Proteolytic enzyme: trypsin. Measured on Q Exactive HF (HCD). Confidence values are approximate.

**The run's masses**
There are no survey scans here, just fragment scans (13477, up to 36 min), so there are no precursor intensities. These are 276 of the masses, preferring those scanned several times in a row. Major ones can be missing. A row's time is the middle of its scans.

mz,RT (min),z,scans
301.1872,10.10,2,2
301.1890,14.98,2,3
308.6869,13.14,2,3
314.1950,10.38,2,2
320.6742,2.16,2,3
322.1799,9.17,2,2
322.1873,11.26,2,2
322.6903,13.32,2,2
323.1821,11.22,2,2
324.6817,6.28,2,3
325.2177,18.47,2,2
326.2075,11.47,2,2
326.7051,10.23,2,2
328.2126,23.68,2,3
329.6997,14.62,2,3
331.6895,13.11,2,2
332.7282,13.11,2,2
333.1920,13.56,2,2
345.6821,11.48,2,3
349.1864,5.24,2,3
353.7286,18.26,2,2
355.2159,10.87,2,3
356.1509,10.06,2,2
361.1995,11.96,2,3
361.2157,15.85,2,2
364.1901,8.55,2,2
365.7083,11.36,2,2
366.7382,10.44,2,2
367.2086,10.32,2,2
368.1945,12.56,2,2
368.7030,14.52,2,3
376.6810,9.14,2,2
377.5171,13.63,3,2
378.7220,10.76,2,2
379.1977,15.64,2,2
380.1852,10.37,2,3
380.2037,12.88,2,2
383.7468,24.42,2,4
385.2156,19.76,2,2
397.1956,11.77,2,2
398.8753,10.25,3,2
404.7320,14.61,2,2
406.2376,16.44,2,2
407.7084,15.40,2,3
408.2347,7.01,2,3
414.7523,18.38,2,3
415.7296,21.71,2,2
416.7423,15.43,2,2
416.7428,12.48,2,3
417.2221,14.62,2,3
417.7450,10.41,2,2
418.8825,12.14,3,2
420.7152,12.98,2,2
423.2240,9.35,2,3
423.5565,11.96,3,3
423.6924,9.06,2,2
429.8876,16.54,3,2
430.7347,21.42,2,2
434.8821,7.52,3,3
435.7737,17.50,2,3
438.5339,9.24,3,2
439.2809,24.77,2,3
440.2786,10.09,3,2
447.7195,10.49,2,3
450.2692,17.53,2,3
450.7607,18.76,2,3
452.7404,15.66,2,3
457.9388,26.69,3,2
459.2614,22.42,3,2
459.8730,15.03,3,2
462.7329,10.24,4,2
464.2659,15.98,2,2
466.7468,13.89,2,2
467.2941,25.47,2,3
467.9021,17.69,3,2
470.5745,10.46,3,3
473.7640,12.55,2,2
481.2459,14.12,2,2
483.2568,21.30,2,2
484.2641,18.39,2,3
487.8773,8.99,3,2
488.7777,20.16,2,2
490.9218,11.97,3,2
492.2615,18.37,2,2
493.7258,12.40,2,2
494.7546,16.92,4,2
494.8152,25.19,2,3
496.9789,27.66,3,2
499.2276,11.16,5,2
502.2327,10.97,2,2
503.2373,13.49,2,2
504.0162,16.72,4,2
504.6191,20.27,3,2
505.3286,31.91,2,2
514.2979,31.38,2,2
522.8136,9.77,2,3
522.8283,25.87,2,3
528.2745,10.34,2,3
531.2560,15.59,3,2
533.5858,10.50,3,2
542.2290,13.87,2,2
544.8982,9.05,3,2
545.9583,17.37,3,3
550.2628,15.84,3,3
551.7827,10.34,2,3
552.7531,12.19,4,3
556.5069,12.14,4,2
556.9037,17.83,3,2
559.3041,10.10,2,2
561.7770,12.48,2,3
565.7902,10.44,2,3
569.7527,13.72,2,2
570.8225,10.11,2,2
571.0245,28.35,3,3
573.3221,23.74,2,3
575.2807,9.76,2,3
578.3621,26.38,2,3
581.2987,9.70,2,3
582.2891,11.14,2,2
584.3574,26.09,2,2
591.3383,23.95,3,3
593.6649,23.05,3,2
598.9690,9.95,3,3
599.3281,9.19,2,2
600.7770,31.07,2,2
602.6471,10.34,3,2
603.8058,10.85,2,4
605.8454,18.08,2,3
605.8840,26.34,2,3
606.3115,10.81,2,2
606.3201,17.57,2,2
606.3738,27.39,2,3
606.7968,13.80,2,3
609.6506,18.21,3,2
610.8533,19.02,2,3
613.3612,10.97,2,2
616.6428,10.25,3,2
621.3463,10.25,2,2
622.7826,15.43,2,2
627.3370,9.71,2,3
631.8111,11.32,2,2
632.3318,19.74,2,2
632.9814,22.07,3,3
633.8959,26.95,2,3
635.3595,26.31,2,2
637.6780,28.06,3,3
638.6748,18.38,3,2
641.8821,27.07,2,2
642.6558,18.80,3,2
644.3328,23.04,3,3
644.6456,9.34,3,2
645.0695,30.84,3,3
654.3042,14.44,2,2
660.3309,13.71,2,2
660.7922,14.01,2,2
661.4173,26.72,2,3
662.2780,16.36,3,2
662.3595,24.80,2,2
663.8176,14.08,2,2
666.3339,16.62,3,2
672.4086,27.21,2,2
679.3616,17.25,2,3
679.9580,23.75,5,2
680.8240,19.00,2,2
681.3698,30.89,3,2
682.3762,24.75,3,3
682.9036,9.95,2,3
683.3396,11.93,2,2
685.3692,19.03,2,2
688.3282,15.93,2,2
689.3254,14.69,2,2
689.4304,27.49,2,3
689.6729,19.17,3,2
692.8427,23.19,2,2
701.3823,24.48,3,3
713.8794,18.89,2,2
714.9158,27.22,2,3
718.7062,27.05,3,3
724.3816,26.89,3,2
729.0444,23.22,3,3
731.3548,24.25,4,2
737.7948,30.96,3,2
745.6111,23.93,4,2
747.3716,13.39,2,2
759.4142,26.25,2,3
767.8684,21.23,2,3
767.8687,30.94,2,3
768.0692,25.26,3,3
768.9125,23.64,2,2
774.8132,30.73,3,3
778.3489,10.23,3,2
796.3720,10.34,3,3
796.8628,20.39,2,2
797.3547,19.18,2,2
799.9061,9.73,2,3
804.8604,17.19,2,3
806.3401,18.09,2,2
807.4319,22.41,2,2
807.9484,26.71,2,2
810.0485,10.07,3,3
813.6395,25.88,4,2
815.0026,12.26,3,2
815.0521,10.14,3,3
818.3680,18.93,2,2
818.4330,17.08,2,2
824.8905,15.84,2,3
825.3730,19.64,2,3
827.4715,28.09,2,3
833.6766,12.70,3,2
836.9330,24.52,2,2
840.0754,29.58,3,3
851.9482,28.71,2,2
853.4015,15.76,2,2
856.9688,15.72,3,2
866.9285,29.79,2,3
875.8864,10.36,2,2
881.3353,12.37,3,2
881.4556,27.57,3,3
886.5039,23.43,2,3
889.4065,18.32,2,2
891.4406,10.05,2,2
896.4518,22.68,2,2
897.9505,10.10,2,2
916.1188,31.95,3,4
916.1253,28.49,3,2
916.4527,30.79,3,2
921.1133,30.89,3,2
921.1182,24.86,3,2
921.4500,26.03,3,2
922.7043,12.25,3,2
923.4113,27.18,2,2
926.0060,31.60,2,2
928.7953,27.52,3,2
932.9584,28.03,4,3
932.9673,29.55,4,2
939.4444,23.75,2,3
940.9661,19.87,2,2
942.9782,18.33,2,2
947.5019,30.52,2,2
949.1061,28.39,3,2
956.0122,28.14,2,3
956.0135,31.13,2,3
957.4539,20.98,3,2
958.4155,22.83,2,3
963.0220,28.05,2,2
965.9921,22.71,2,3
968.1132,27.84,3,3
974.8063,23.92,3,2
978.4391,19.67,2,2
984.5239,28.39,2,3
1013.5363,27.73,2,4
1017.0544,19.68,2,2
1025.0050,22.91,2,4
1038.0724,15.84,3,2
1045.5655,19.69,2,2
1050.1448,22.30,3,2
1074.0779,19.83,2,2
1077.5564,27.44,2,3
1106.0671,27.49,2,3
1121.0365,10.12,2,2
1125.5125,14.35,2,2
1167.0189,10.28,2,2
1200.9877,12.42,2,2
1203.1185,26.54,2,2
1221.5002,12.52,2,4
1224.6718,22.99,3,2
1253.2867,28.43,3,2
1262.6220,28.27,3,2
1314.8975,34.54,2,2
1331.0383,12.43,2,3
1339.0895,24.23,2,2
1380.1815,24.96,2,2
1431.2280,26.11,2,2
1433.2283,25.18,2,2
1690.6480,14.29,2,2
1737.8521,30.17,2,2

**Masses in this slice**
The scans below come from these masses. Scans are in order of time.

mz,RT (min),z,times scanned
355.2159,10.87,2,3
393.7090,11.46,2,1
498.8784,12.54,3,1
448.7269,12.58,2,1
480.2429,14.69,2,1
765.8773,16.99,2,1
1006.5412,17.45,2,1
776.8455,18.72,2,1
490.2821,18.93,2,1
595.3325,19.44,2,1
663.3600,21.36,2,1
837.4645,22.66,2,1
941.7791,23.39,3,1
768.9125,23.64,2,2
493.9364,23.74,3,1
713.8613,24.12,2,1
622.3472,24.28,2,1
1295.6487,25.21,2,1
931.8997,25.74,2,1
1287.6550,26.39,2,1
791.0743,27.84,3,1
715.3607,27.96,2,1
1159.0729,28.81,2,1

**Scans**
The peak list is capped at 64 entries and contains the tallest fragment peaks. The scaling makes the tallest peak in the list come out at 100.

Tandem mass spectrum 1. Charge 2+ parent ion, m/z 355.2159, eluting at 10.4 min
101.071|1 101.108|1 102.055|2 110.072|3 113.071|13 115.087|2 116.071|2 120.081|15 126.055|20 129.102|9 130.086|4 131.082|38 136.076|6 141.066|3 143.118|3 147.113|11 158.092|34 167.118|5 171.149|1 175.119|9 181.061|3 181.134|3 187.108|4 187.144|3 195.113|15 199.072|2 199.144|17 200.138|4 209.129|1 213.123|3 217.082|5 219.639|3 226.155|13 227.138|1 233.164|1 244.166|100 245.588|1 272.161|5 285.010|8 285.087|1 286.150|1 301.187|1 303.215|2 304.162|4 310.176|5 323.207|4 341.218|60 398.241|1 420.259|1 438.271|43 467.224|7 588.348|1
Peaks accounted for: 101.11 [imm K] | 129.10 [y(1)-H2O+] | 130.09 [y(1)-NH3+] | 131.08 [a(2)+] | 141.07 [b(2)-H2O+] | 147.11 [y(1)+] | 167.12 [int(PP-CO)] | 195.11 [int(PP)] | 219.64 [y(4)++] | 226.16 [y(2)-H2O+] | 227.14 [y(2)-NH3+] | 244.17 [y(2)+] | 272.16 [b(3)+] | 323.21 [y(3)-H2O+] | 341.22 [y(3)+] | 420.26 [y(4)-H2O+] | 438.27 [y(4)+]
Potential peptides:
#1 GTLPPPK - 0.95

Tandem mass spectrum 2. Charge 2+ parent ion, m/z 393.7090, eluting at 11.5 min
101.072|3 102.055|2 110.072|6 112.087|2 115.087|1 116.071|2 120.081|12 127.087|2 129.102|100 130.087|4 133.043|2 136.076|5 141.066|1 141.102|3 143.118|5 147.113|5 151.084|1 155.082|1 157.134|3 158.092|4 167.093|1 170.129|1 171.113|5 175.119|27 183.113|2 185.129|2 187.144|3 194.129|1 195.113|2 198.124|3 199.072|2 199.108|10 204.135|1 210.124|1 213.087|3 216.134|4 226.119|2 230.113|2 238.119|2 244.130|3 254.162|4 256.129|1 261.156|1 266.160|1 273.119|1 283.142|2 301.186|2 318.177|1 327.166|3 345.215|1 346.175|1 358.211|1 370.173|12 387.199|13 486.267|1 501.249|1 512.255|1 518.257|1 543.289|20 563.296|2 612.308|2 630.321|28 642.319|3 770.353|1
Peaks accounted for: 112.09 [imm R-NH3] | 129.10 [a(1)+] | 158.09 [y(1)-NH3+] | 175.12 [y(1)+] | 213.09 [int(PD)] | 216.13 [a(2)+] | 226.12 [b(2)-H2O+] | 244.13 [b(2)+] | 273.12 [y(2)-NH3+] | 283.14 [b(3)-H2O+] | 370.17 [y(3)-NH3+] | 387.20 [y(3)+] | 486.27 [y(4)+] | 543.29 [y(5)+] | 630.32 [y(6)+]
Potential peptides:
#1 (+57.02)-VSGVPDR - 0.85

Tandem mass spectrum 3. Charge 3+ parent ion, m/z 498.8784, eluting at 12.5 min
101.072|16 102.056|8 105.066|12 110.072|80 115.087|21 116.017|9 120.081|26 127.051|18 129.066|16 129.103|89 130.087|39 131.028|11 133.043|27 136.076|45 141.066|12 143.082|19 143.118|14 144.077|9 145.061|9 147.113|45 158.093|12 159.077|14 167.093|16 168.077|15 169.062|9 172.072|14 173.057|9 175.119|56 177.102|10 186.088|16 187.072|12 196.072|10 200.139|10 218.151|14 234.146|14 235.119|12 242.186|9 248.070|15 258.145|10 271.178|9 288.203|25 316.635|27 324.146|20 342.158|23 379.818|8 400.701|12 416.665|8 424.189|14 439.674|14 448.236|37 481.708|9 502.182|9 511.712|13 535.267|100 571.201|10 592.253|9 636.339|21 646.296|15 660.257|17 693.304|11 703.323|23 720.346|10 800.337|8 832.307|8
Peaks accounted for: 101.07 [imm Q] | 110.07 [imm H] | 120.08 [imm F] | 133.04 [imm C(cam)] | 158.09 [y(1)-NH3+] | 175.12 [y(1)+] | 177.10 [a(2)+] | 271.18 [y(2)-NH3+] | 288.20 [y(2)+] | 324.15 [b(3)-H2O+] | 342.16 [b(3)+] | 448.24 [y(3)+] | 535.27 [y(4)+] | 646.30 [y(5)-NH3+] | 660.26 [b(6)+] | 703.32 [y(6)-NH3+] | 720.35 [y(6)+] | 832.31 [b(8)+]
Potential peptides:
#1 GFHC(+57.02)SADGQSC(+57.02)IR - 0.99

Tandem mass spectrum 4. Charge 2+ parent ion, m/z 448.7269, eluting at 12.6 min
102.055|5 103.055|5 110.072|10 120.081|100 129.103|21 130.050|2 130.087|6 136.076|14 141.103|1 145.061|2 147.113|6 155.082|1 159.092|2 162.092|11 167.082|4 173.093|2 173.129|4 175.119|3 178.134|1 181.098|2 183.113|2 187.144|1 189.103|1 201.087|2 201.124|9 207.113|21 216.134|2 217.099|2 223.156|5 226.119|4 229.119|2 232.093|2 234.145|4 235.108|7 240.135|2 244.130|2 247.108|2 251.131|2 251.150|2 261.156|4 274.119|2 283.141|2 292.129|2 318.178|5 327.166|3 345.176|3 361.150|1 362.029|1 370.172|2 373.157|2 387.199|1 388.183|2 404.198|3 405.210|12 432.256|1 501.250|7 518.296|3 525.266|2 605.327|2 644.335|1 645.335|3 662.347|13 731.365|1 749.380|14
Peaks accounted for: 120.08 [imm F] | 129.10 [y(1)-H2O+] | 130.09 [y(1)-NH3+] | 145.06 [int(SG)] | 147.11 [y(1)+] | 173.13 [int(SI-CO)] | 183.11 [int(SI-H2O)] | 201.12 [int(SI)] | 207.11 [a(2)+] | 217.10 [b(2)-H2O+] | 232.09 [int(SGS)] | 235.11 [b(2)+] | 244.13 [y(2)-NH3+] | 261.16 [y(2)+] | 274.12 [b(3)-H2O+] | 292.13 [b(3)+] | 318.18 [y(3)+] | 345.18 [int(SGSI)] | 361.15 [b(4)-H2O+] | 387.20 [y(4)-H2O+] | 388.18 [y(4)-NH3+] | 405.21 [y(4)+] | 518.30 [y(5)+] | 605.33 [y(6)+] | 644.34 [y(7)-H2O+] | 662.35 [y(7)+] | 731.37 [y(8)-H2O+] | 749.38 [y(8)+]
Potential peptides:
#1 FSGSISGNK - 0.99

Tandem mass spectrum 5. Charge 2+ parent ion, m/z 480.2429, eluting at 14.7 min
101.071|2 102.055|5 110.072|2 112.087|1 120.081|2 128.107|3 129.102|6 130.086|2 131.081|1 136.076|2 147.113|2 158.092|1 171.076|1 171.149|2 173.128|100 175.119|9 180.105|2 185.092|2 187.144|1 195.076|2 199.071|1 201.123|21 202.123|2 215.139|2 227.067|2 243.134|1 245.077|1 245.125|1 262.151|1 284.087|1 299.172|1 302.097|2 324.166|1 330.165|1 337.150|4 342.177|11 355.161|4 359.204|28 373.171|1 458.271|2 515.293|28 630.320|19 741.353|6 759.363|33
Peaks accounted for: 102.06 [imm E] | 112.09 [imm R-NH3] | 158.09 [y(1)-NH3+] | 173.13 [a(2)+] | 175.12 [y(1)+] | 185.09 [int(PS)] | 201.12 [b(2)+] | 215.14 [int(LE-CO)] | 227.07 [int(ED-H2O)] | 243.13 [int(LE)] | 245.08 [int(ED)] | 245.13 [y(2)-NH3+] | 262.15 [y(2)+] | 284.09 [int(EDG-H2O)] | 302.10 [int(EDG)] | 330.17 [b(3)+] | 342.18 [y(3)-NH3+] | 359.20 [y(3)+] | 458.27 [y(4)+] | 515.29 [y(5)+] | 630.32 [y(6)+] | 741.35 [y(7)-H2O+] | 759.36 [y(7)+]
Potential peptides:
#1 SLEDGVPSR - 0.99

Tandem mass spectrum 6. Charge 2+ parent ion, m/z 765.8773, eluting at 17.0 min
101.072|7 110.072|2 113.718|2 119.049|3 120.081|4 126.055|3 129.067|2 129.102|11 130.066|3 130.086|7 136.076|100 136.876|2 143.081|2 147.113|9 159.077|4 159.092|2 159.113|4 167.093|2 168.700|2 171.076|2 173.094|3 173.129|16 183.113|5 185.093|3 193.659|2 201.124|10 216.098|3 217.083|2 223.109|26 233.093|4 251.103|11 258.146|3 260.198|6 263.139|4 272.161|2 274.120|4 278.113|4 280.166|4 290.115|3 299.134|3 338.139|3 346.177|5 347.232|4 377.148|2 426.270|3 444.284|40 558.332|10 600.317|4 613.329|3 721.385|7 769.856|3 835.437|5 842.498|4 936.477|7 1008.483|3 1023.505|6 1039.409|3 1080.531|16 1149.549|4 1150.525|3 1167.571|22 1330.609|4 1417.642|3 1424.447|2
Peaks accounted for: 129.10 [y(1)-H2O+] | 130.09 [y(1)-NH3+] | 136.08 [imm Y] | 147.11 [y(1)+] | 173.13 [a(2)+] | 183.11 [b(2)-H2O+] | 185.09 [int(PS)] | 201.12 [b(2)+] | 216.10 [int(TN)] | 223.11 [int(SY-CO)] | 233.09 [int(SY-H2O)] | 251.10 [int(SY)] | 260.20 [y(2)+] | 278.11 [int(NY)] | 299.13 [int(NPS)] | 338.14 [int(SYS)] | 346.18 [b(3)-H2O+] | 347.23 [y(3)+] | 426.27 [y(4)-H2O+] | 444.28 [y(4)+] | 558.33 [y(5)+] | 721.39 [y(6)+] | 835.44 [y(7)+] | 936.48 [y(8)+] | 1023.51 [y(9)+] | 1080.53 [y(10)+] | 1149.55 [y(11)-H2O+] | 1150.53 [y(11)-NH3+] | 1167.57 [y(11)+] | 1330.61 [y(12)+] | 1417.64 [y(13)+]
Potential peptides:
#1 ISYSGSTNYNPSLK - 0.99

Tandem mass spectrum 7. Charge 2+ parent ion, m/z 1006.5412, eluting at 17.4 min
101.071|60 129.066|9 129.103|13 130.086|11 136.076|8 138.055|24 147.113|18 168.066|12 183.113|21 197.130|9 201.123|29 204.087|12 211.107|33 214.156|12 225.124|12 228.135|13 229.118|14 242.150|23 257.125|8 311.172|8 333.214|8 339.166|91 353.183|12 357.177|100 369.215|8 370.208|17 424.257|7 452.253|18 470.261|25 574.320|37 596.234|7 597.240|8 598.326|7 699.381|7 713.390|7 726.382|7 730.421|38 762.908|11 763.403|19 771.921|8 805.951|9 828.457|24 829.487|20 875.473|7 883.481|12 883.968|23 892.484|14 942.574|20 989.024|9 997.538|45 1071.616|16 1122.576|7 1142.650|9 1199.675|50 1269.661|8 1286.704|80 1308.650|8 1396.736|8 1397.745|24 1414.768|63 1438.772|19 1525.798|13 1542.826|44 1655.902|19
Peaks accounted for: 101.07 [imm Q] | 129.07 [int(GA)] | 129.10 [y(1)-H2O+] | 130.09 [y(1)-NH3+] | 147.11 [y(1)+] | 201.12 [a(2)+] | 211.11 [b(2)-H2O+] | 214.16 [int(QL-CO)] | 228.14 [int(VQ)] | 229.12 [b(2)+] | 242.15 [int(QL)] | 257.13 [int(QQ)] | 333.21 [y(3)+] | 339.17 [b(3)-H2O+] | 357.18 [b(3)+] | 370.21 [int(QLQ)] | 452.25 [b(4)-H2O+] | 470.26 [b(4)+] | 574.32 [y(6)+] | 598.33 [b(5)+] | 699.38 [y(14)-NH3++] | 713.39 [y(7)-NH3+] | 726.38 [b(6)+] | 730.42 [y(7)+] | 762.91 [y(15)-H2O++] | 763.40 [y(15)-NH3++] | 771.92 [y(15)++] | 828.46 [y(16)++] | 829.49 [y(8)+] | 883.48 [y(17)-H2O++] | 892.48 [y(17)++] | 942.57 [y(9)+] | 997.54 [precursor-H2O++] | 1071.62 [y(10)+] | 1142.65 [y(11)+] | 1199.68 [y(12)+] | 1286.70 [y(13)+] | 1397.75 [y(14)-NH3+] | 1414.77 [y(14)+] | 1438.77 [b(13)+] | 1525.80 [y(15)-NH3+] | 1542.83 [y(15)+] | 1655.90 [y(16)+]
Potential peptides:
#1 Q(+0.98)VQLQQSGAELVRPGSSVK - 0.99

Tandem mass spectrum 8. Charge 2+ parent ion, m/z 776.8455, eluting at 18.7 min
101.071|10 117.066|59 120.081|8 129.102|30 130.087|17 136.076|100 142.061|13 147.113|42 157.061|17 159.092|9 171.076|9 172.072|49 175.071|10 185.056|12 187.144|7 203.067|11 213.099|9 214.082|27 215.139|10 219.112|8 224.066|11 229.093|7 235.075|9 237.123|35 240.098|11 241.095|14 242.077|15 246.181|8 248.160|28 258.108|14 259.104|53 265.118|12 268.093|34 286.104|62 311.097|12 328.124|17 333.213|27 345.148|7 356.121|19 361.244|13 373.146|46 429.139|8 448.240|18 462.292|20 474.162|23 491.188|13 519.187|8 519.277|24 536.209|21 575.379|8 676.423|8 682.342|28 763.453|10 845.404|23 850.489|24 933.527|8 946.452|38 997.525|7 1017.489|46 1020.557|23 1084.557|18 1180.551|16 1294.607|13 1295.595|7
Peaks accounted for: 117.07 [a(1)+] | 129.10 [y(1)-H2O+] | 130.09 [y(1)-NH3+] | 136.08 [imm Y] | 147.11 [y(1)+] | 175.07 [int(DS-CO)] | 185.06 [int(DS-H2O)] | 203.07 [int(DS)] | 229.09 [int(NN)] | 237.12 [int(TY-CO)] | 241.10 [b(2)-H2O+] | 242.08 [b(2)-NH3+] | 246.18 [y(2)+] | 259.10 [b(2)+] | 265.12 [int(TY)] | 333.21 [y(3)+] | 345.15 [a(3)+] | 356.12 [b(3)-NH3+] | 373.15 [b(3)+] | 448.24 [y(4)+] | 519.19 [b(4)-NH3+] | 519.28 [y(5)+] | 536.21 [b(4)+] | 682.34 [y(6)+] | 845.40 [y(7)+] | 946.45 [y(8)+] | 1017.49 [y(9)+] | 1180.55 [y(10)+]
Potential peptides:
#1 (+43.01)-TNNYATYYADSVK - 0.65

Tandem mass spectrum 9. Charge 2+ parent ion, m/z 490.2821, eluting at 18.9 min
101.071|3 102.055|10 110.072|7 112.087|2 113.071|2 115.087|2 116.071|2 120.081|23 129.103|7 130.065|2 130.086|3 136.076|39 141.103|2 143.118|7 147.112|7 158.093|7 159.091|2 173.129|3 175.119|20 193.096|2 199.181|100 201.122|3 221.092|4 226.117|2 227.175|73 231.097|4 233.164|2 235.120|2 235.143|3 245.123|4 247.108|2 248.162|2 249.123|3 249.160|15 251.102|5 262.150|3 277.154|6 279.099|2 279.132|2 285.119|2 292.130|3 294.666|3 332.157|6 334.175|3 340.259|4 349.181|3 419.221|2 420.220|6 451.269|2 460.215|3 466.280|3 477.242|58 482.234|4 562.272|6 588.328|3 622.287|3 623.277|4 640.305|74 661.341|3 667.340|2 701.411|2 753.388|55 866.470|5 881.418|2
Peaks accounted for: 112.09 [imm R-NH3] | 136.08 [imm Y] | 158.09 [y(1)-NH3+] | 175.12 [y(1)+] | 193.10 [int(YG-CO)] | 199.18 [a(2)+] | 221.09 [int(YG)] | 227.18 [b(2)+] | 249.16 [int(IY-CO)] | 277.15 [int(IY)] | 334.18 [int(IYG)] | 340.26 [b(3)+] | 420.22 [y(4)+] | 460.22 [y(5)-NH3+] | 477.24 [y(5)+] | 623.28 [y(6)-NH3+] | 640.31 [y(6)+] | 753.39 [y(7)+] | 866.47 [y(8)+]
Potential peptides:
#1 LLIYGGSTR - 0.75

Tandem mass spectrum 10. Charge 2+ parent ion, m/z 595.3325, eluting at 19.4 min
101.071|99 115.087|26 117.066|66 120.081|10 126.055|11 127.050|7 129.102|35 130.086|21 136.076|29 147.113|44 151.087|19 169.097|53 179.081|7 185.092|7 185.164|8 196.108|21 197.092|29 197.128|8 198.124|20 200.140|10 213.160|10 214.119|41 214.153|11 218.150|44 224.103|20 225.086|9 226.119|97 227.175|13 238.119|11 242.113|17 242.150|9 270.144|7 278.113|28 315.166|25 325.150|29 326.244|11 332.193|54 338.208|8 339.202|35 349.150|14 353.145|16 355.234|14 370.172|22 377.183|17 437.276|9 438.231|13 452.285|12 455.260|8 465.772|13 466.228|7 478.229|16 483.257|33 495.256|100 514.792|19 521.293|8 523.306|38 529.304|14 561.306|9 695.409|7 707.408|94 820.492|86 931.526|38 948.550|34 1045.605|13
Peaks accounted for: 101.07 [imm Q] | 117.07 [a(1)+] | 129.10 [y(1)-H2O+] | 130.09 [y(1)-NH3+] | 136.08 [imm Y] | 147.11 [y(1)+] | 185.16 [int(LV-CO)] | 198.12 [int(PQ-CO)] | 200.14 [y(2)-H2O+] | 213.16 [int(LV)] | 214.12 [a(2)+] | 214.15 [int(QL-CO)] | 218.15 [y(2)+] | 224.10 [b(2)-H2O+] | 226.12 [int(PQ)] | 227.18 [int(LL)] | 242.11 [b(2)+] | 242.15 [int(QL)] | 278.11 [int(YN)] | 315.17 [y(3)-NH3+] | 326.24 [int(LLV)] | 332.19 [y(3)+] | 339.20 [int(PQL)] | 349.15 [int(YNA)] | 353.15 [b(3)-NH3+] | 355.23 [int(QLL)] | 370.17 [b(3)+] | 377.18 [int(VYN)] | 452.29 [int(PQLL)] | 455.26 [a(4)+] | 466.23 [b(4)-NH3+] | 478.23 [y(4)-NH3+] | 483.26 [b(4)+] | 495.26 [y(4)+] | 514.79 [y(9)-NH3++] | 523.31 [y(9)++] | 695.41 [b(6)+] | 707.41 [y(6)+] | 820.49 [y(7)+] | 931.53 [y(8)-NH3+] | 948.55 [y(8)+] | 1045.61 [y(9)+]
Potential peptides:
#1 (+57.02)-SPQLLVYNAK - 0.85

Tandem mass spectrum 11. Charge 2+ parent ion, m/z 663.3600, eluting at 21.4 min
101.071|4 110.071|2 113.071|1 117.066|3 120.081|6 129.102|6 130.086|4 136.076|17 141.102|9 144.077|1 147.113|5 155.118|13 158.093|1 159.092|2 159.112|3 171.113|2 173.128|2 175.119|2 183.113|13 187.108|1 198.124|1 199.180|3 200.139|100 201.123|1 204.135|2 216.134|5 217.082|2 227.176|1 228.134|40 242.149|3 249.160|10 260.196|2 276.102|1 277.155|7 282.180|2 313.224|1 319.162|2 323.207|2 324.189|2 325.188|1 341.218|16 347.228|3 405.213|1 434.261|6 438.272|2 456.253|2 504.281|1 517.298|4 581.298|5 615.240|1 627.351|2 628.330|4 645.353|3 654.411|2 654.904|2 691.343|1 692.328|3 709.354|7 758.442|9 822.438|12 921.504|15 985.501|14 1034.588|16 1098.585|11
Peaks accounted for: 101.07 [imm Q] | 129.10 [y(1)-H2O+] | 130.09 [y(1)-NH3+] | 136.08 [imm Y] | 147.11 [y(1)+] | 173.13 [int(SL-CO)] | 183.11 [int(SL-H2O)] | 199.18 [int(IL-CO)] | 200.14 [a(2)+] | 201.12 [int(SL)] | 227.18 [int(IL)] | 228.13 [b(2)+] | 242.15 [int(LQ)] | 249.16 [int(LY-CO)] | 260.20 [y(2)+] | 276.10 [int(QM(+15.99))] | 277.16 [int(LY)] | 313.22 [a(3)+] | 323.21 [b(3)-H2O+] | 324.19 [b(3)-NH3+] | 341.22 [b(3)+] | 347.23 [y(3)+] | 405.21 [int(YLQ)] | 434.26 [y(4)+] | 504.28 [b(4)+] | 517.30 [y(5)-CH4SO+] | 581.30 [y(5)+] | 645.35 [y(6)-CH4SO+] | 691.34 [y(6)-H2O+] | 692.33 [y(6)-NH3+] | 709.35 [y(6)+] | 758.44 [y(7)-CH4SO+] | 822.44 [y(7)+] | 921.50 [y(8)-CH4SO+] | 985.50 [y(8)+] | 1034.59 [y(9)-CH4SO+] | 1098.59 [y(9)+]
Potential peptides:
#1 NILYLQM(+15.99)SSLK - 0.99

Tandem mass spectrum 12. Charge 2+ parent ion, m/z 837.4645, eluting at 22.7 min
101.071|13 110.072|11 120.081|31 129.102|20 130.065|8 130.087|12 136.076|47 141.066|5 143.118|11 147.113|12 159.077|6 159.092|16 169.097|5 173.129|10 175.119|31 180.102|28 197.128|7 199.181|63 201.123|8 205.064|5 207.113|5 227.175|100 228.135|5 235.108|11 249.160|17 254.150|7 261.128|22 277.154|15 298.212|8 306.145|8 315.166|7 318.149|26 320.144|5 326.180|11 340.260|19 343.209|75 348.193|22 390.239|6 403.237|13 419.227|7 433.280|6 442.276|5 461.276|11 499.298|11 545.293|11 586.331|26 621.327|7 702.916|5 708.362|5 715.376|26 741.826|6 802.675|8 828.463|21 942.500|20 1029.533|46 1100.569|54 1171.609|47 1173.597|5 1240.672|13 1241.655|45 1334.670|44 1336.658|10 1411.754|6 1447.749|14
Peaks accounted for: 136.08 [imm Y] | 141.07 [int(AS-H2O)] | 159.08 [int(AS)] | 169.10 [int(PA)] | 175.12 [y(1)+] | 197.13 [int(VP)] | 199.18 [a(2)+] | 207.11 [int(YA-CO)] | 227.18 [b(2)+] | 228.14 [int(NL)] | 235.11 [int(YA)] | 249.16 [int(IY-CO)] | 254.15 [int(GVP)] | 277.15 [int(IY)] | 306.15 [int(YAA)] | 315.17 [int(SNL)] | 326.18 [y(3)-NH3+] | 340.26 [b(3)+] | 343.21 [y(3)+] | 348.19 [int(IYA)] | 390.24 [int(LIY)] | 419.23 [int(IYAA)] | 442.28 [y(4)+] | 461.28 [int(LIYA)] | 499.30 [y(5)+] | 586.33 [y(6)+] | 715.38 [y(7)+] | 828.46 [y(8)+] | 942.50 [y(9)+] | 1029.53 [y(10)+] | 1100.57 [y(11)+] | 1171.61 [y(12)+] | 1334.67 [y(13)+] | 1411.75 [b(14)-NH3+] | 1447.75 [y(14)+]
Potential peptides:
#1 LLIYAASNLESGVPAR - 0.75

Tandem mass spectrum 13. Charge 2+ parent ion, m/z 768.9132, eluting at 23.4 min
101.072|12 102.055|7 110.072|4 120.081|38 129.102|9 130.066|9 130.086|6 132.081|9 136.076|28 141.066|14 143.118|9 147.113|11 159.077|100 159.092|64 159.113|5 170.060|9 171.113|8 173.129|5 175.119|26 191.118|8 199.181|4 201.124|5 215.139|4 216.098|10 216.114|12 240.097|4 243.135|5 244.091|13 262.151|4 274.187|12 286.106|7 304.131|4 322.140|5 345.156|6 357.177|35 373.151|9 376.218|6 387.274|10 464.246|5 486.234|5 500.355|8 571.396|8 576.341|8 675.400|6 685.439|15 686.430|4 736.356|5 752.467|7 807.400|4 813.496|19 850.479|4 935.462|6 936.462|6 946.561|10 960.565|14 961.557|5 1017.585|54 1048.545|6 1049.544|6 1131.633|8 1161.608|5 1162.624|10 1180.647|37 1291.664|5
Peaks accounted for: 101.07 [imm Q] | 102.06 [imm E] | 120.08 [imm F] | 136.08 [imm Y] | 143.12 [a(1)+] | 171.11 [b(1)+] | 175.12 [y(1)+] | 274.19 [y(2)+] | 357.18 [b(3)+] | 387.27 [y(3)+] | 500.36 [y(4)+] | 571.40 [y(5)+] | 685.44 [y(6)+] | 813.50 [y(7)+] | 960.57 [y(8)+] | 1017.59 [y(9)+] | 1180.65 [y(10)+]
Potential peptides:
#1 (+57.02)-LGEYGFQNALIVR - 0.30
#2 (+57.02)-LGEYGFQNAILVR - 0.30
#3 LGE(+57.02)YGFQNALIVR - 0.15

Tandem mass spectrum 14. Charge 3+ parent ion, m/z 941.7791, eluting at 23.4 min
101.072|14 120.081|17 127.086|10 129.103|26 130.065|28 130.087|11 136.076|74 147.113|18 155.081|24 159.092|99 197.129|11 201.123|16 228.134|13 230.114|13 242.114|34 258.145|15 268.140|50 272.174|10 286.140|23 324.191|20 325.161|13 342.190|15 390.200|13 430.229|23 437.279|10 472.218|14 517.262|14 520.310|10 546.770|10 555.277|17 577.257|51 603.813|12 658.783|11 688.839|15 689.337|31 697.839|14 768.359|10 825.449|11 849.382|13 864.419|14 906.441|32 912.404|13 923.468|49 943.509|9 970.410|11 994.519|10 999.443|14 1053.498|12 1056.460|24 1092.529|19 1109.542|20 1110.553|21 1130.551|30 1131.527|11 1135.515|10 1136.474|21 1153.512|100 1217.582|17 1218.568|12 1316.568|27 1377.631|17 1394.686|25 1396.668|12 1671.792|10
Peaks accounted for: 101.07 [imm Q] | 127.09 [int(PG-CO)] | 129.10 [y(1)-H2O+] | 130.09 [y(1)-NH3+] | 136.08 [imm Y] | 147.11 [y(1)+] | 155.08 [int(PG)] | 159.09 [imm W] | 242.11 [int(PGS)] | 258.15 [y(2)-H2O+] | 286.14 [int(IGD)] | 325.16 [b(2)-NH3+] | 342.19 [b(2)+] | 390.20 [y(3)+] | 472.22 [int(WIGD)] | 546.77 [b(9)-NH3++] | 555.28 [b(9)++] | 577.26 [y(11)++] | 658.78 [y(12)++] | 688.84 [b(12)-H2O++] | 689.34 [b(12)-NH3++] | 697.84 [b(12)++] | 768.36 [y(6)+] | 849.38 [y(16)-NH3++] | 906.44 [b(8)-NH3+] | 912.40 [y(8)+] | 923.47 [b(8)+] | 999.44 [y(9)+] | 1056.46 [y(10)+] | 1092.53 [b(9)-NH3+] | 1109.54 [b(9)+] | 1110.55 [b(9)+ iso1] | 1135.52 [y(11)-H2O+] | 1136.47 [y(11)-NH3+] | 1153.51 [y(11)+] | 1217.58 [b(22)++] | 1316.57 [y(12)+] | 1377.63 [b(12)-NH3+] | 1394.69 [b(12)+]
Potential peptides:
#1 (+57.02)-QRPGQGLEWIGDIYPGSGSTNYNEK - 0.35
#2 QRPGQGLE(+57.02)WIGDIYPGSGSTNYNEK - 0.15
These differ only in where the modification sits.

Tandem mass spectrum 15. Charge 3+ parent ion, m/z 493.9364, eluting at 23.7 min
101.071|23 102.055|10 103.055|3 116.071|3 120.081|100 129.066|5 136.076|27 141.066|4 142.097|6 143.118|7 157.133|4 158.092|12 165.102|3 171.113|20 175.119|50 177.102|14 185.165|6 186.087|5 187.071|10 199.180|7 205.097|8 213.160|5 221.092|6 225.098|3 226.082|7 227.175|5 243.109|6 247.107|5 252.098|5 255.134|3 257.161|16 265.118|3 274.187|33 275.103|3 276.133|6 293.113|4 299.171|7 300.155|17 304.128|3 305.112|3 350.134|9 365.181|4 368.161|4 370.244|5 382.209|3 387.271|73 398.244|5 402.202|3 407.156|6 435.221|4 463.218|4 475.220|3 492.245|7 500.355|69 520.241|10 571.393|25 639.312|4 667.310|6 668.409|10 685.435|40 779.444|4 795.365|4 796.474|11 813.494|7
Peaks accounted for: 101.07 [imm Q] | 102.06 [imm E] | 120.08 [imm F] | 136.08 [imm Y] | 143.12 [a(2)+] | 158.09 [y(1)-NH3+] | 171.11 [b(2)+] | 175.12 [y(1)+] | 177.10 [int(GF-CO)] | 185.17 [int(IV-CO)] | 186.09 [int(NA)] | 187.07 [int(GE)] | 199.18 [int(LI-CO)] | 205.10 [int(GF)] | 213.16 [int(IV)] | 221.09 [int(YG)] | 227.18 [int(LI)] | 243.11 [int(QN)] | 257.16 [y(2)-NH3+] | 265.12 [int(EY-CO)] | 274.19 [y(2)+] | 275.10 [int(EY-H2O)] | 276.13 [int(FQ)] | 293.11 [int(EY)] | 299.17 [int(NAL)] | 300.16 [b(3)+] | 350.13 [int(GEY)] | 368.16 [int(YGF)] | 370.24 [y(3)-NH3+] | 387.27 [y(3)+] | 407.16 [int(GEYG)] | 435.22 [a(4)+] | 463.22 [b(4)+] | 492.25 [a(5)+] | 500.36 [y(4)+] | 520.24 [b(5)+] | 571.39 [y(5)+] | 639.31 [a(6)+] | 667.31 [b(6)+] | 668.41 [y(6)-NH3+] | 685.44 [y(6)+] | 795.37 [b(7)+] | 796.47 [y(7)-NH3+] | 813.49 [y(7)+]
Potential peptides:
#1 LGEYGFQNALIVR - 0.50
#2 LGEYGFQNAILVR - 0.50
These differ only by I and L, which have the same mass.

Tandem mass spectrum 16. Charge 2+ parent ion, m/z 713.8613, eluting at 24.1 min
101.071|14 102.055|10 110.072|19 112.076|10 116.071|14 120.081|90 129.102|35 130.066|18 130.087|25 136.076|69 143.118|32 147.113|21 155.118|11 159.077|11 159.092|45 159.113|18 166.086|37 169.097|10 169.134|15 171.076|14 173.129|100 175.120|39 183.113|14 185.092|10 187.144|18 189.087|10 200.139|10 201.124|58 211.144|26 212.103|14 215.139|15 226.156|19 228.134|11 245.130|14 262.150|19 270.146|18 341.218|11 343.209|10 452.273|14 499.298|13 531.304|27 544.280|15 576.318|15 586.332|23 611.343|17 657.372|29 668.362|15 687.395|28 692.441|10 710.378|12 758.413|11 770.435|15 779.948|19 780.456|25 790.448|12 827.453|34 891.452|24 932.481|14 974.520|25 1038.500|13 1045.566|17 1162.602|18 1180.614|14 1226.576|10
Peaks accounted for: 120.08 [imm F] | 159.09 [imm W] | 173.13 [a(2)+] | 175.12 [y(1)+] | 183.11 [b(2)-H2O+] | 201.12 [b(2)+] | 270.15 [b(3)-H2O+] | 531.30 [y(4)+] | 687.40 [y(6)+] | 770.44 [y(7)-CH4SO+] | 827.45 [y(8)-CH4SO+] | 891.45 [y(8)+] | 974.52 [y(9)-CH4SO+] | 1162.60 [y(11)-CH4SO+]
Potential peptides:
#1 SLSTFGM(+15.99)GVGWIR - 0.99

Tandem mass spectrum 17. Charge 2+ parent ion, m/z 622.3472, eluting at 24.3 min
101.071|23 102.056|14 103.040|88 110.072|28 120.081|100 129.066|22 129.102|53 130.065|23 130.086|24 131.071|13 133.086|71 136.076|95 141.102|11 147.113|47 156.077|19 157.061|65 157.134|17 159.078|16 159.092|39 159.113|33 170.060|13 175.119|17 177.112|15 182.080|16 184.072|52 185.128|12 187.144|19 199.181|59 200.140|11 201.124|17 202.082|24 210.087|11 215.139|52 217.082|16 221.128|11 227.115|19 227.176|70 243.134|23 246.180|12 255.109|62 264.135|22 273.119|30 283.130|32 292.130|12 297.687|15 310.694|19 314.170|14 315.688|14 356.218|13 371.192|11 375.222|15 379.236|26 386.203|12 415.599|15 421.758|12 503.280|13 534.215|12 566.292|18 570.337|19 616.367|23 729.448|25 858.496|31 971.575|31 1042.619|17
Peaks accounted for: 101.07 [imm Q] | 102.06 [imm E] | 129.10 [y(1)-H2O+] | 130.09 [y(1)-NH3+] | 147.11 [y(1)+] | 184.07 [b(2)-H2O+] | 202.08 [b(2)+] | 246.18 [y(2)+] | 255.11 [b(3)-H2O+] | 273.12 [b(3)+] | 314.17 [int(ALE)] | 356.22 [y(6)-H2O++] | 371.19 [int(LQE)] | 375.22 [y(3)+] | 386.20 [b(4)+] | 503.28 [y(4)+] | 616.37 [y(5)+] | 729.45 [y(6)+] | 858.50 [y(7)+] | 971.58 [y(8)+] | 1042.62 [y(9)+]
Potential peptides:
#1 (+57.02)-GSALELLQEVK - 0.70

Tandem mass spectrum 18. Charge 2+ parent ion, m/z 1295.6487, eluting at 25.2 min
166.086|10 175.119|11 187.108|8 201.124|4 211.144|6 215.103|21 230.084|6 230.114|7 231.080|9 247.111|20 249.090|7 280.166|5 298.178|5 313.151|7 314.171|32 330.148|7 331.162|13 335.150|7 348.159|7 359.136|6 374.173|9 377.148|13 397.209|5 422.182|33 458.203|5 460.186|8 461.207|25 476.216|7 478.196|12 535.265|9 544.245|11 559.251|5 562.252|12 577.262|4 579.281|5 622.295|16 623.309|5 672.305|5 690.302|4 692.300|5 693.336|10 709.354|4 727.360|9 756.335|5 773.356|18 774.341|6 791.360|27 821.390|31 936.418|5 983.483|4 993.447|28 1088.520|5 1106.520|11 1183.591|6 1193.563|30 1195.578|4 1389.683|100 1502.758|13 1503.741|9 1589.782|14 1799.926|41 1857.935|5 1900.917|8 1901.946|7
Peaks accounted for: 175.12 [y(1)+] | 187.11 [a(2)+] | 201.12 [int(LS)] | 211.14 [int(PL)] | 215.10 [b(2)+] | 230.11 [int(TQ)] | 231.08 [int(M(+15.99)T-H2O)] | 247.11 [int(VM(+15.99))] | 249.09 [int(M(+15.99)T)] | 280.17 [int(PLS-H2O)] | 298.18 [int(PLS)] | 313.15 [int(TQT-H2O)] | 314.17 [b(3)+] | 330.15 [int(VM(+15.99)T-H2O)] | 331.16 [int(TQT)] | 335.15 [y(2)+] | 348.16 [int(VM(+15.99)T)] | 359.14 [int(M(+15.99)TQ-H2O)] | 377.15 [int(M(+15.99)TQ)] | 397.21 [b(4)-CH4SO+] | 422.18 [y(3)+] | 461.21 [b(4)+] | 476.22 [int(VM(+15.99)TQ)] | 478.20 [int(M(+15.99)TQT)] | 535.27 [y(4)+] | 544.25 [b(5)-H2O+] | 562.25 [b(5)+] | 622.30 [y(5)+] | 672.31 [b(6)-H2O+] | 690.30 [b(6)+] | 693.34 [y(6)+] | 727.36 [b(7)-CH4SO+] | 773.36 [b(7)-H2O+] | 774.34 [b(7)-NH3+] | 791.36 [b(7)+] | 821.39 [y(7)+] | 936.42 [y(8)+] | 983.48 [b(9)-H2O+] | 993.45 [y(9)+] | 1088.52 [b(10)+] | 1106.52 [y(10)+] | 1183.59 [b(11)-H2O+] | 1193.56 [y(11)+] | 1389.68 [y(13)+] | 1502.76 [y(14)+] | 1589.78 [y(15)+] | 1799.93 [y(17)+]
Potential peptides:
#1 DVVM(+15.99)TQTPLSLPVSLGDQASISC(+57.02)R - 0.99

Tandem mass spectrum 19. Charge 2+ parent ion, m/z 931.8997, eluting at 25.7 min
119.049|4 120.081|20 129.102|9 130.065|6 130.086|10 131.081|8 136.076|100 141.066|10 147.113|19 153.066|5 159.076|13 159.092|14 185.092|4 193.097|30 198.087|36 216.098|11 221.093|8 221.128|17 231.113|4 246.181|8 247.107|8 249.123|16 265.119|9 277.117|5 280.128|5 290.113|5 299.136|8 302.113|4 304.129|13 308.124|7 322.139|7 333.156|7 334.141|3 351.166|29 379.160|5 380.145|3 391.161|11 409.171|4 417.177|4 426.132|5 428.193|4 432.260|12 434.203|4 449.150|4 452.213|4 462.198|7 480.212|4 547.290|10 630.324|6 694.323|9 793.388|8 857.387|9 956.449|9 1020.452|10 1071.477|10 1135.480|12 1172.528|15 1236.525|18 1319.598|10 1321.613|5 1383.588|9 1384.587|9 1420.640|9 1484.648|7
Peaks accounted for: 120.08 [imm F] | 129.10 [y(1)-H2O+] | 130.09 [y(1)-NH3+] | 131.08 [a(2)+] | 136.08 [imm Y] | 141.07 [b(2)-H2O+] | 147.11 [y(1)+] | 159.08 [b(2)+] | 159.09 [imm W] | 193.10 [int(GY-CO)] | 198.09 [b(3)-H2O+] | 216.10 [b(3)+] | 221.09 [int(GY)] | 221.13 [int(TF-CO)] | 231.11 [int(TF-H2O)] | 246.18 [y(2)+] | 247.11 [int(YT-H2O)] | 249.12 [int(TF)] | 265.12 [int(YT)] | 290.11 [int(SGY-H2O)] | 302.11 [int(N(+0.98)W)] | 304.13 [int(GYT-H2O)] | 308.12 [int(SGY)] | 322.14 [int(GYT)] | 351.17 [a(4)+] | 379.16 [b(4)+] | 380.15 [int(TDY)] | 409.17 [int(SGYT)] | 426.13 [int(YM(+15.99)N(+0.98))] | 432.26 [y(3)+] | 449.15 [int(M(+15.99)N(+0.98)W)] | 452.21 [a(5)+] | 462.20 [b(5)-H2O+] | 480.21 [b(5)+] | 547.29 [y(4)+] | 630.32 [y(5)-CH4SO+] | 694.32 [y(5)+] | 793.39 [y(6)-CH4SO+] | 857.39 [y(6)+] | 956.45 [y(7)-CH4SO+] | 1020.45 [y(7)+] | 1071.48 [y(8)-CH4SO+] | 1135.48 [y(8)+] | 1172.53 [y(9)-CH4SO+] | 1236.53 [y(9)+] | 1319.60 [y(10)-CH4SO+] | 1383.59 [y(10)+] | 1384.59 [y(10)+ iso1] | 1420.64 [y(11)-CH4SO+] | 1484.65 [y(11)+]
Potential peptides:
#1 ASGYTFTDYYM(+15.99)N(+0.98)WVK - 0.99

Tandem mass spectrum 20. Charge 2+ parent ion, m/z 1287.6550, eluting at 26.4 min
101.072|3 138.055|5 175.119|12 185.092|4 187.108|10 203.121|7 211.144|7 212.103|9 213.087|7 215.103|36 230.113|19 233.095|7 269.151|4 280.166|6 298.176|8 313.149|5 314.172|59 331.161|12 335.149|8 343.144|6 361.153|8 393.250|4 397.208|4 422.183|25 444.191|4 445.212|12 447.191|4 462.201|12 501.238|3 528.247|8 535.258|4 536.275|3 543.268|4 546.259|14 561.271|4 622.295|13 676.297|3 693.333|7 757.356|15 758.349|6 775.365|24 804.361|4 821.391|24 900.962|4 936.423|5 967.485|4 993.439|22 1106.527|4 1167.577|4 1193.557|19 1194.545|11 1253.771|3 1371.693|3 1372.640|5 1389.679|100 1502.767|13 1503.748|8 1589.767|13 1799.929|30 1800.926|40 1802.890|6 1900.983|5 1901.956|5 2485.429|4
Against scan 18, the neutral mass is about 15.99 Da lighter. Shared peaks include that scan's y(7)+, y(8)+, y(9)+, y(10)+, y(11)+, y(13)+, y(14)+ and y(17)+. Moved by the same mass: scan 18's b(4)+ to 445.21, b(5)+ to 546.26, b(7)+ to 775.37.
Peaks accounted for: 101.07 [imm Q] | 175.12 [y(1)+] | 187.11 [a(2)+] | 211.14 [int(PL)] | 212.10 [int(TQ-H2O)] | 215.10 [b(2)+] | 230.11 [int(TQ)] | 233.10 [int(MT)] | 280.17 [int(PLS-H2O)] | 298.18 [int(PLS)] | 313.15 [int(TQT-H2O)] | 314.17 [b(3)+] | 331.16 [int(TQT)] | 335.15 [y(2)+] | 343.14 [int(MTQ-H2O)] | 361.15 [int(MTQ)] | 422.18 [y(3)+] | 445.21 [b(4)+] | 462.20 [int(MTQT)] | 528.25 [b(5)-H2O+] | 535.26 [y(4)+] | 546.26 [b(5)+] | 622.30 [y(5)+] | 693.33 [y(6)+] | 757.36 [b(7)-H2O+] | 775.37 [b(7)+] | 804.36 [y(7)-NH3+] | 821.39 [y(7)+] | 936.42 [y(8)+] | 967.49 [b(9)-H2O+] | 993.44 [y(9)+] | 1106.53 [y(10)+] | 1193.56 [y(11)+] | 1372.64 [y(13)-NH3+] | 1389.68 [y(13)+] | 1502.77 [y(14)+] | 1799.93 [y(17)+] | 1800.93 [y(17)+ iso1] | 1900.98 [y(18)+]
Potential peptides:
#1 DVVMTQTPLSLPVSLGDQASISC(+57.02)R - 0.99

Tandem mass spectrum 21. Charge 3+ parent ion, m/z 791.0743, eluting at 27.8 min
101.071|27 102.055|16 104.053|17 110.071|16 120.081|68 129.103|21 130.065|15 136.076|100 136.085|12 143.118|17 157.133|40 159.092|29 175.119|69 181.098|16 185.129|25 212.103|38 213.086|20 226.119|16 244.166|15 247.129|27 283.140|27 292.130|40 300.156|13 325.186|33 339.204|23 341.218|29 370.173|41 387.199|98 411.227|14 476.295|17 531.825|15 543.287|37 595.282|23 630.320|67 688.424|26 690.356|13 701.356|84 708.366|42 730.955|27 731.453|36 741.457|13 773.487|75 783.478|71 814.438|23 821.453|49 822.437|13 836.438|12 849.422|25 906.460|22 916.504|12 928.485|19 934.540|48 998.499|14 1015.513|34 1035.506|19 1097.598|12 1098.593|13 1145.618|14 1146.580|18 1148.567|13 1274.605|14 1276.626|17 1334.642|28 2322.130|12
Peaks accounted for: 101.07 [imm Q] | 104.05 [imm M] | 136.08 [imm Y] | 157.13 [int(LA-CO)] | 175.12 [y(1)+] | 185.13 [int(LA)] | 213.09 [int(PD)] | 226.12 [int(PQ)] | 283.14 [b(3)+] | 292.13 [int(YQ)] | 339.20 [int(PQL)] | 370.17 [b(4)+] | 387.20 [y(3)+] | 543.29 [y(5)+] | 595.28 [b(6)+] | 630.32 [y(6)+] | 690.36 [b(7)-H2O+] | 701.36 [y(7)+] | 708.37 [b(7)+] | 814.44 [y(8)+] | 821.45 [b(8)+] | 928.49 [y(9)+] | 934.54 [b(9)+] | 998.50 [y(10)-NH3+] | 1015.51 [y(10)+] | 1097.60 [b(10)+] | 1098.59 [b(10)+ iso1] | 1274.61 [y(12)+]
Potential peptides:
#1 PGQSPQLLIYQMSNLASGVPDR - 0.50
#2 PGQSPQLLLYQMSNLASGVPDR - 0.50
These differ only by I and L, which have the same mass.

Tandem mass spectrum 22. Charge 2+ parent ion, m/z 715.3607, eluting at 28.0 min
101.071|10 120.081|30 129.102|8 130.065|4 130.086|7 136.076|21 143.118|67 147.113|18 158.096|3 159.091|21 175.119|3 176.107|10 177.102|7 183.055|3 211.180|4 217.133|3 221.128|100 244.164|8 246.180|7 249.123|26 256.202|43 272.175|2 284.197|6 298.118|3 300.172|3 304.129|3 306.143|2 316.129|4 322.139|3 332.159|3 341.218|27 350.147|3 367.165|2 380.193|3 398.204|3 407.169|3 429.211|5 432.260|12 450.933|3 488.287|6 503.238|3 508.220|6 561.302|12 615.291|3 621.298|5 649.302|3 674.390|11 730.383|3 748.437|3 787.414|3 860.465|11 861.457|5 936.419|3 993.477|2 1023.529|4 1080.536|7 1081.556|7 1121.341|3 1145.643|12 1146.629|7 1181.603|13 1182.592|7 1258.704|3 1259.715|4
Peaks accounted for: 120.08 [imm F] | 129.10 [y(1)-H2O+] | 130.09 [y(1)-NH3+] | 136.08 [imm Y] | 147.11 [y(1)+] | 159.09 [imm W] | 221.13 [a(2)+] | 246.18 [y(2)+] | 249.12 [b(2)+] | 272.18 [int(WI-CO)] | 298.12 [int(EW-H2O)] | 300.17 [int(WI)] | 304.13 [int(TGY-H2O)] | 306.14 [int(FTG)] | 316.13 [int(EW)] | 322.14 [int(TGY)] | 332.16 [b(3)-H2O+] | 350.15 [int(YW)] | 407.17 [int(GYW)] | 429.21 [int(WIE)] | 432.26 [y(3)+] | 508.22 [int(TGYW)] | 561.30 [y(4)+] | 615.29 [int(WIEW)] | 674.39 [y(5)+] | 860.47 [y(6)+] | 1023.53 [y(7)+] | 1181.60 [y(9)+]
Potential peptides:
#1 TFTGYWIEWVK - 0.99

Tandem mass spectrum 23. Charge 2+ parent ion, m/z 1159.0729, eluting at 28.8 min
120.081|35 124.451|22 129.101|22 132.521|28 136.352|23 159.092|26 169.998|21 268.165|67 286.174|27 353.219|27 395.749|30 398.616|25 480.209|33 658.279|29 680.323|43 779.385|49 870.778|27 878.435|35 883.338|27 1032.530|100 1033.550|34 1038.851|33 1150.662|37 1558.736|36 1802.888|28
Peaks accounted for: 120.08 [imm F] | 129.10 [y(1)-H2O+] | 159.09 [imm W] | 268.17 [b(3)-H2O+] | 286.17 [b(3)+] | 353.22 [int(PGVV)] | 480.21 [y(3)+] | 680.32 [y(5)+] | 779.39 [y(6)+] | 878.44 [y(15)-NH3++] | 1032.53 [y(9)+] | 1558.74 [y(13)+]
Potential peptides:
#1 ATLVC(+57.02)TITDFYPGVVTVDW(+31.99)K - 0.40

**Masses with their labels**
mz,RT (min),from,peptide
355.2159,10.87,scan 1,GTLPPPK
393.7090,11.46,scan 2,(+57.02)-VSGVPDR
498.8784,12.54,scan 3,GFHC(+57.02)SADGQSC(+57.02)IR
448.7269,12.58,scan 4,FSGSISGNK
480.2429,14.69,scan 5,SLEDGVPSR
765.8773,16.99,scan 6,ISYSGSTNYNPSLK
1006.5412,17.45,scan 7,Q(+0.98)VQLQQSGAELVRPGSSVK
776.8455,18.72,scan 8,(+43.01)-TNNYATYYADSVK (uncertain)
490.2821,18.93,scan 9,LLIYGGSTR (uncertain)
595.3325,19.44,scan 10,(+57.02)-SPQLLVYNAK
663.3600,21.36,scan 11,NILYLQM(+15.99)SSLK
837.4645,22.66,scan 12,LLIYAASNLESGVPAR (uncertain)
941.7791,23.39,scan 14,(+57.02)-QRPGQGLEWIGDIYPGSGSTNYNEK (only a guess)
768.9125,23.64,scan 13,(+57.02)-LGEYGFQNALIVR (only a guess)
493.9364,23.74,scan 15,LGEYGFQNALIVR (I or L uncertain)
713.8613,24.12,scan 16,SLSTFGM(+15.99)GVGWIR
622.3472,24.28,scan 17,(+57.02)-GSALELLQEVK (uncertain)
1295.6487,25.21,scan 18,DVVM(+15.99)TQTPLSLPVSLGDQASISC(+57.02)R
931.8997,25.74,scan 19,ASGYTFTDYYM(+15.99)N(+0.98)WVK
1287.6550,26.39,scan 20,DVVMTQTPLSLPVSLGDQASISC(+57.02)R
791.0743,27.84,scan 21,PGQSPQLLIYQMSNLASGVPDR (I or L uncertain)
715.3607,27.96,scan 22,TFTGYWIEWVK
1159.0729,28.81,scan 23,ATLVC(+57.02)TITDFYPGVVTVDW(+31.99)K (only a guess)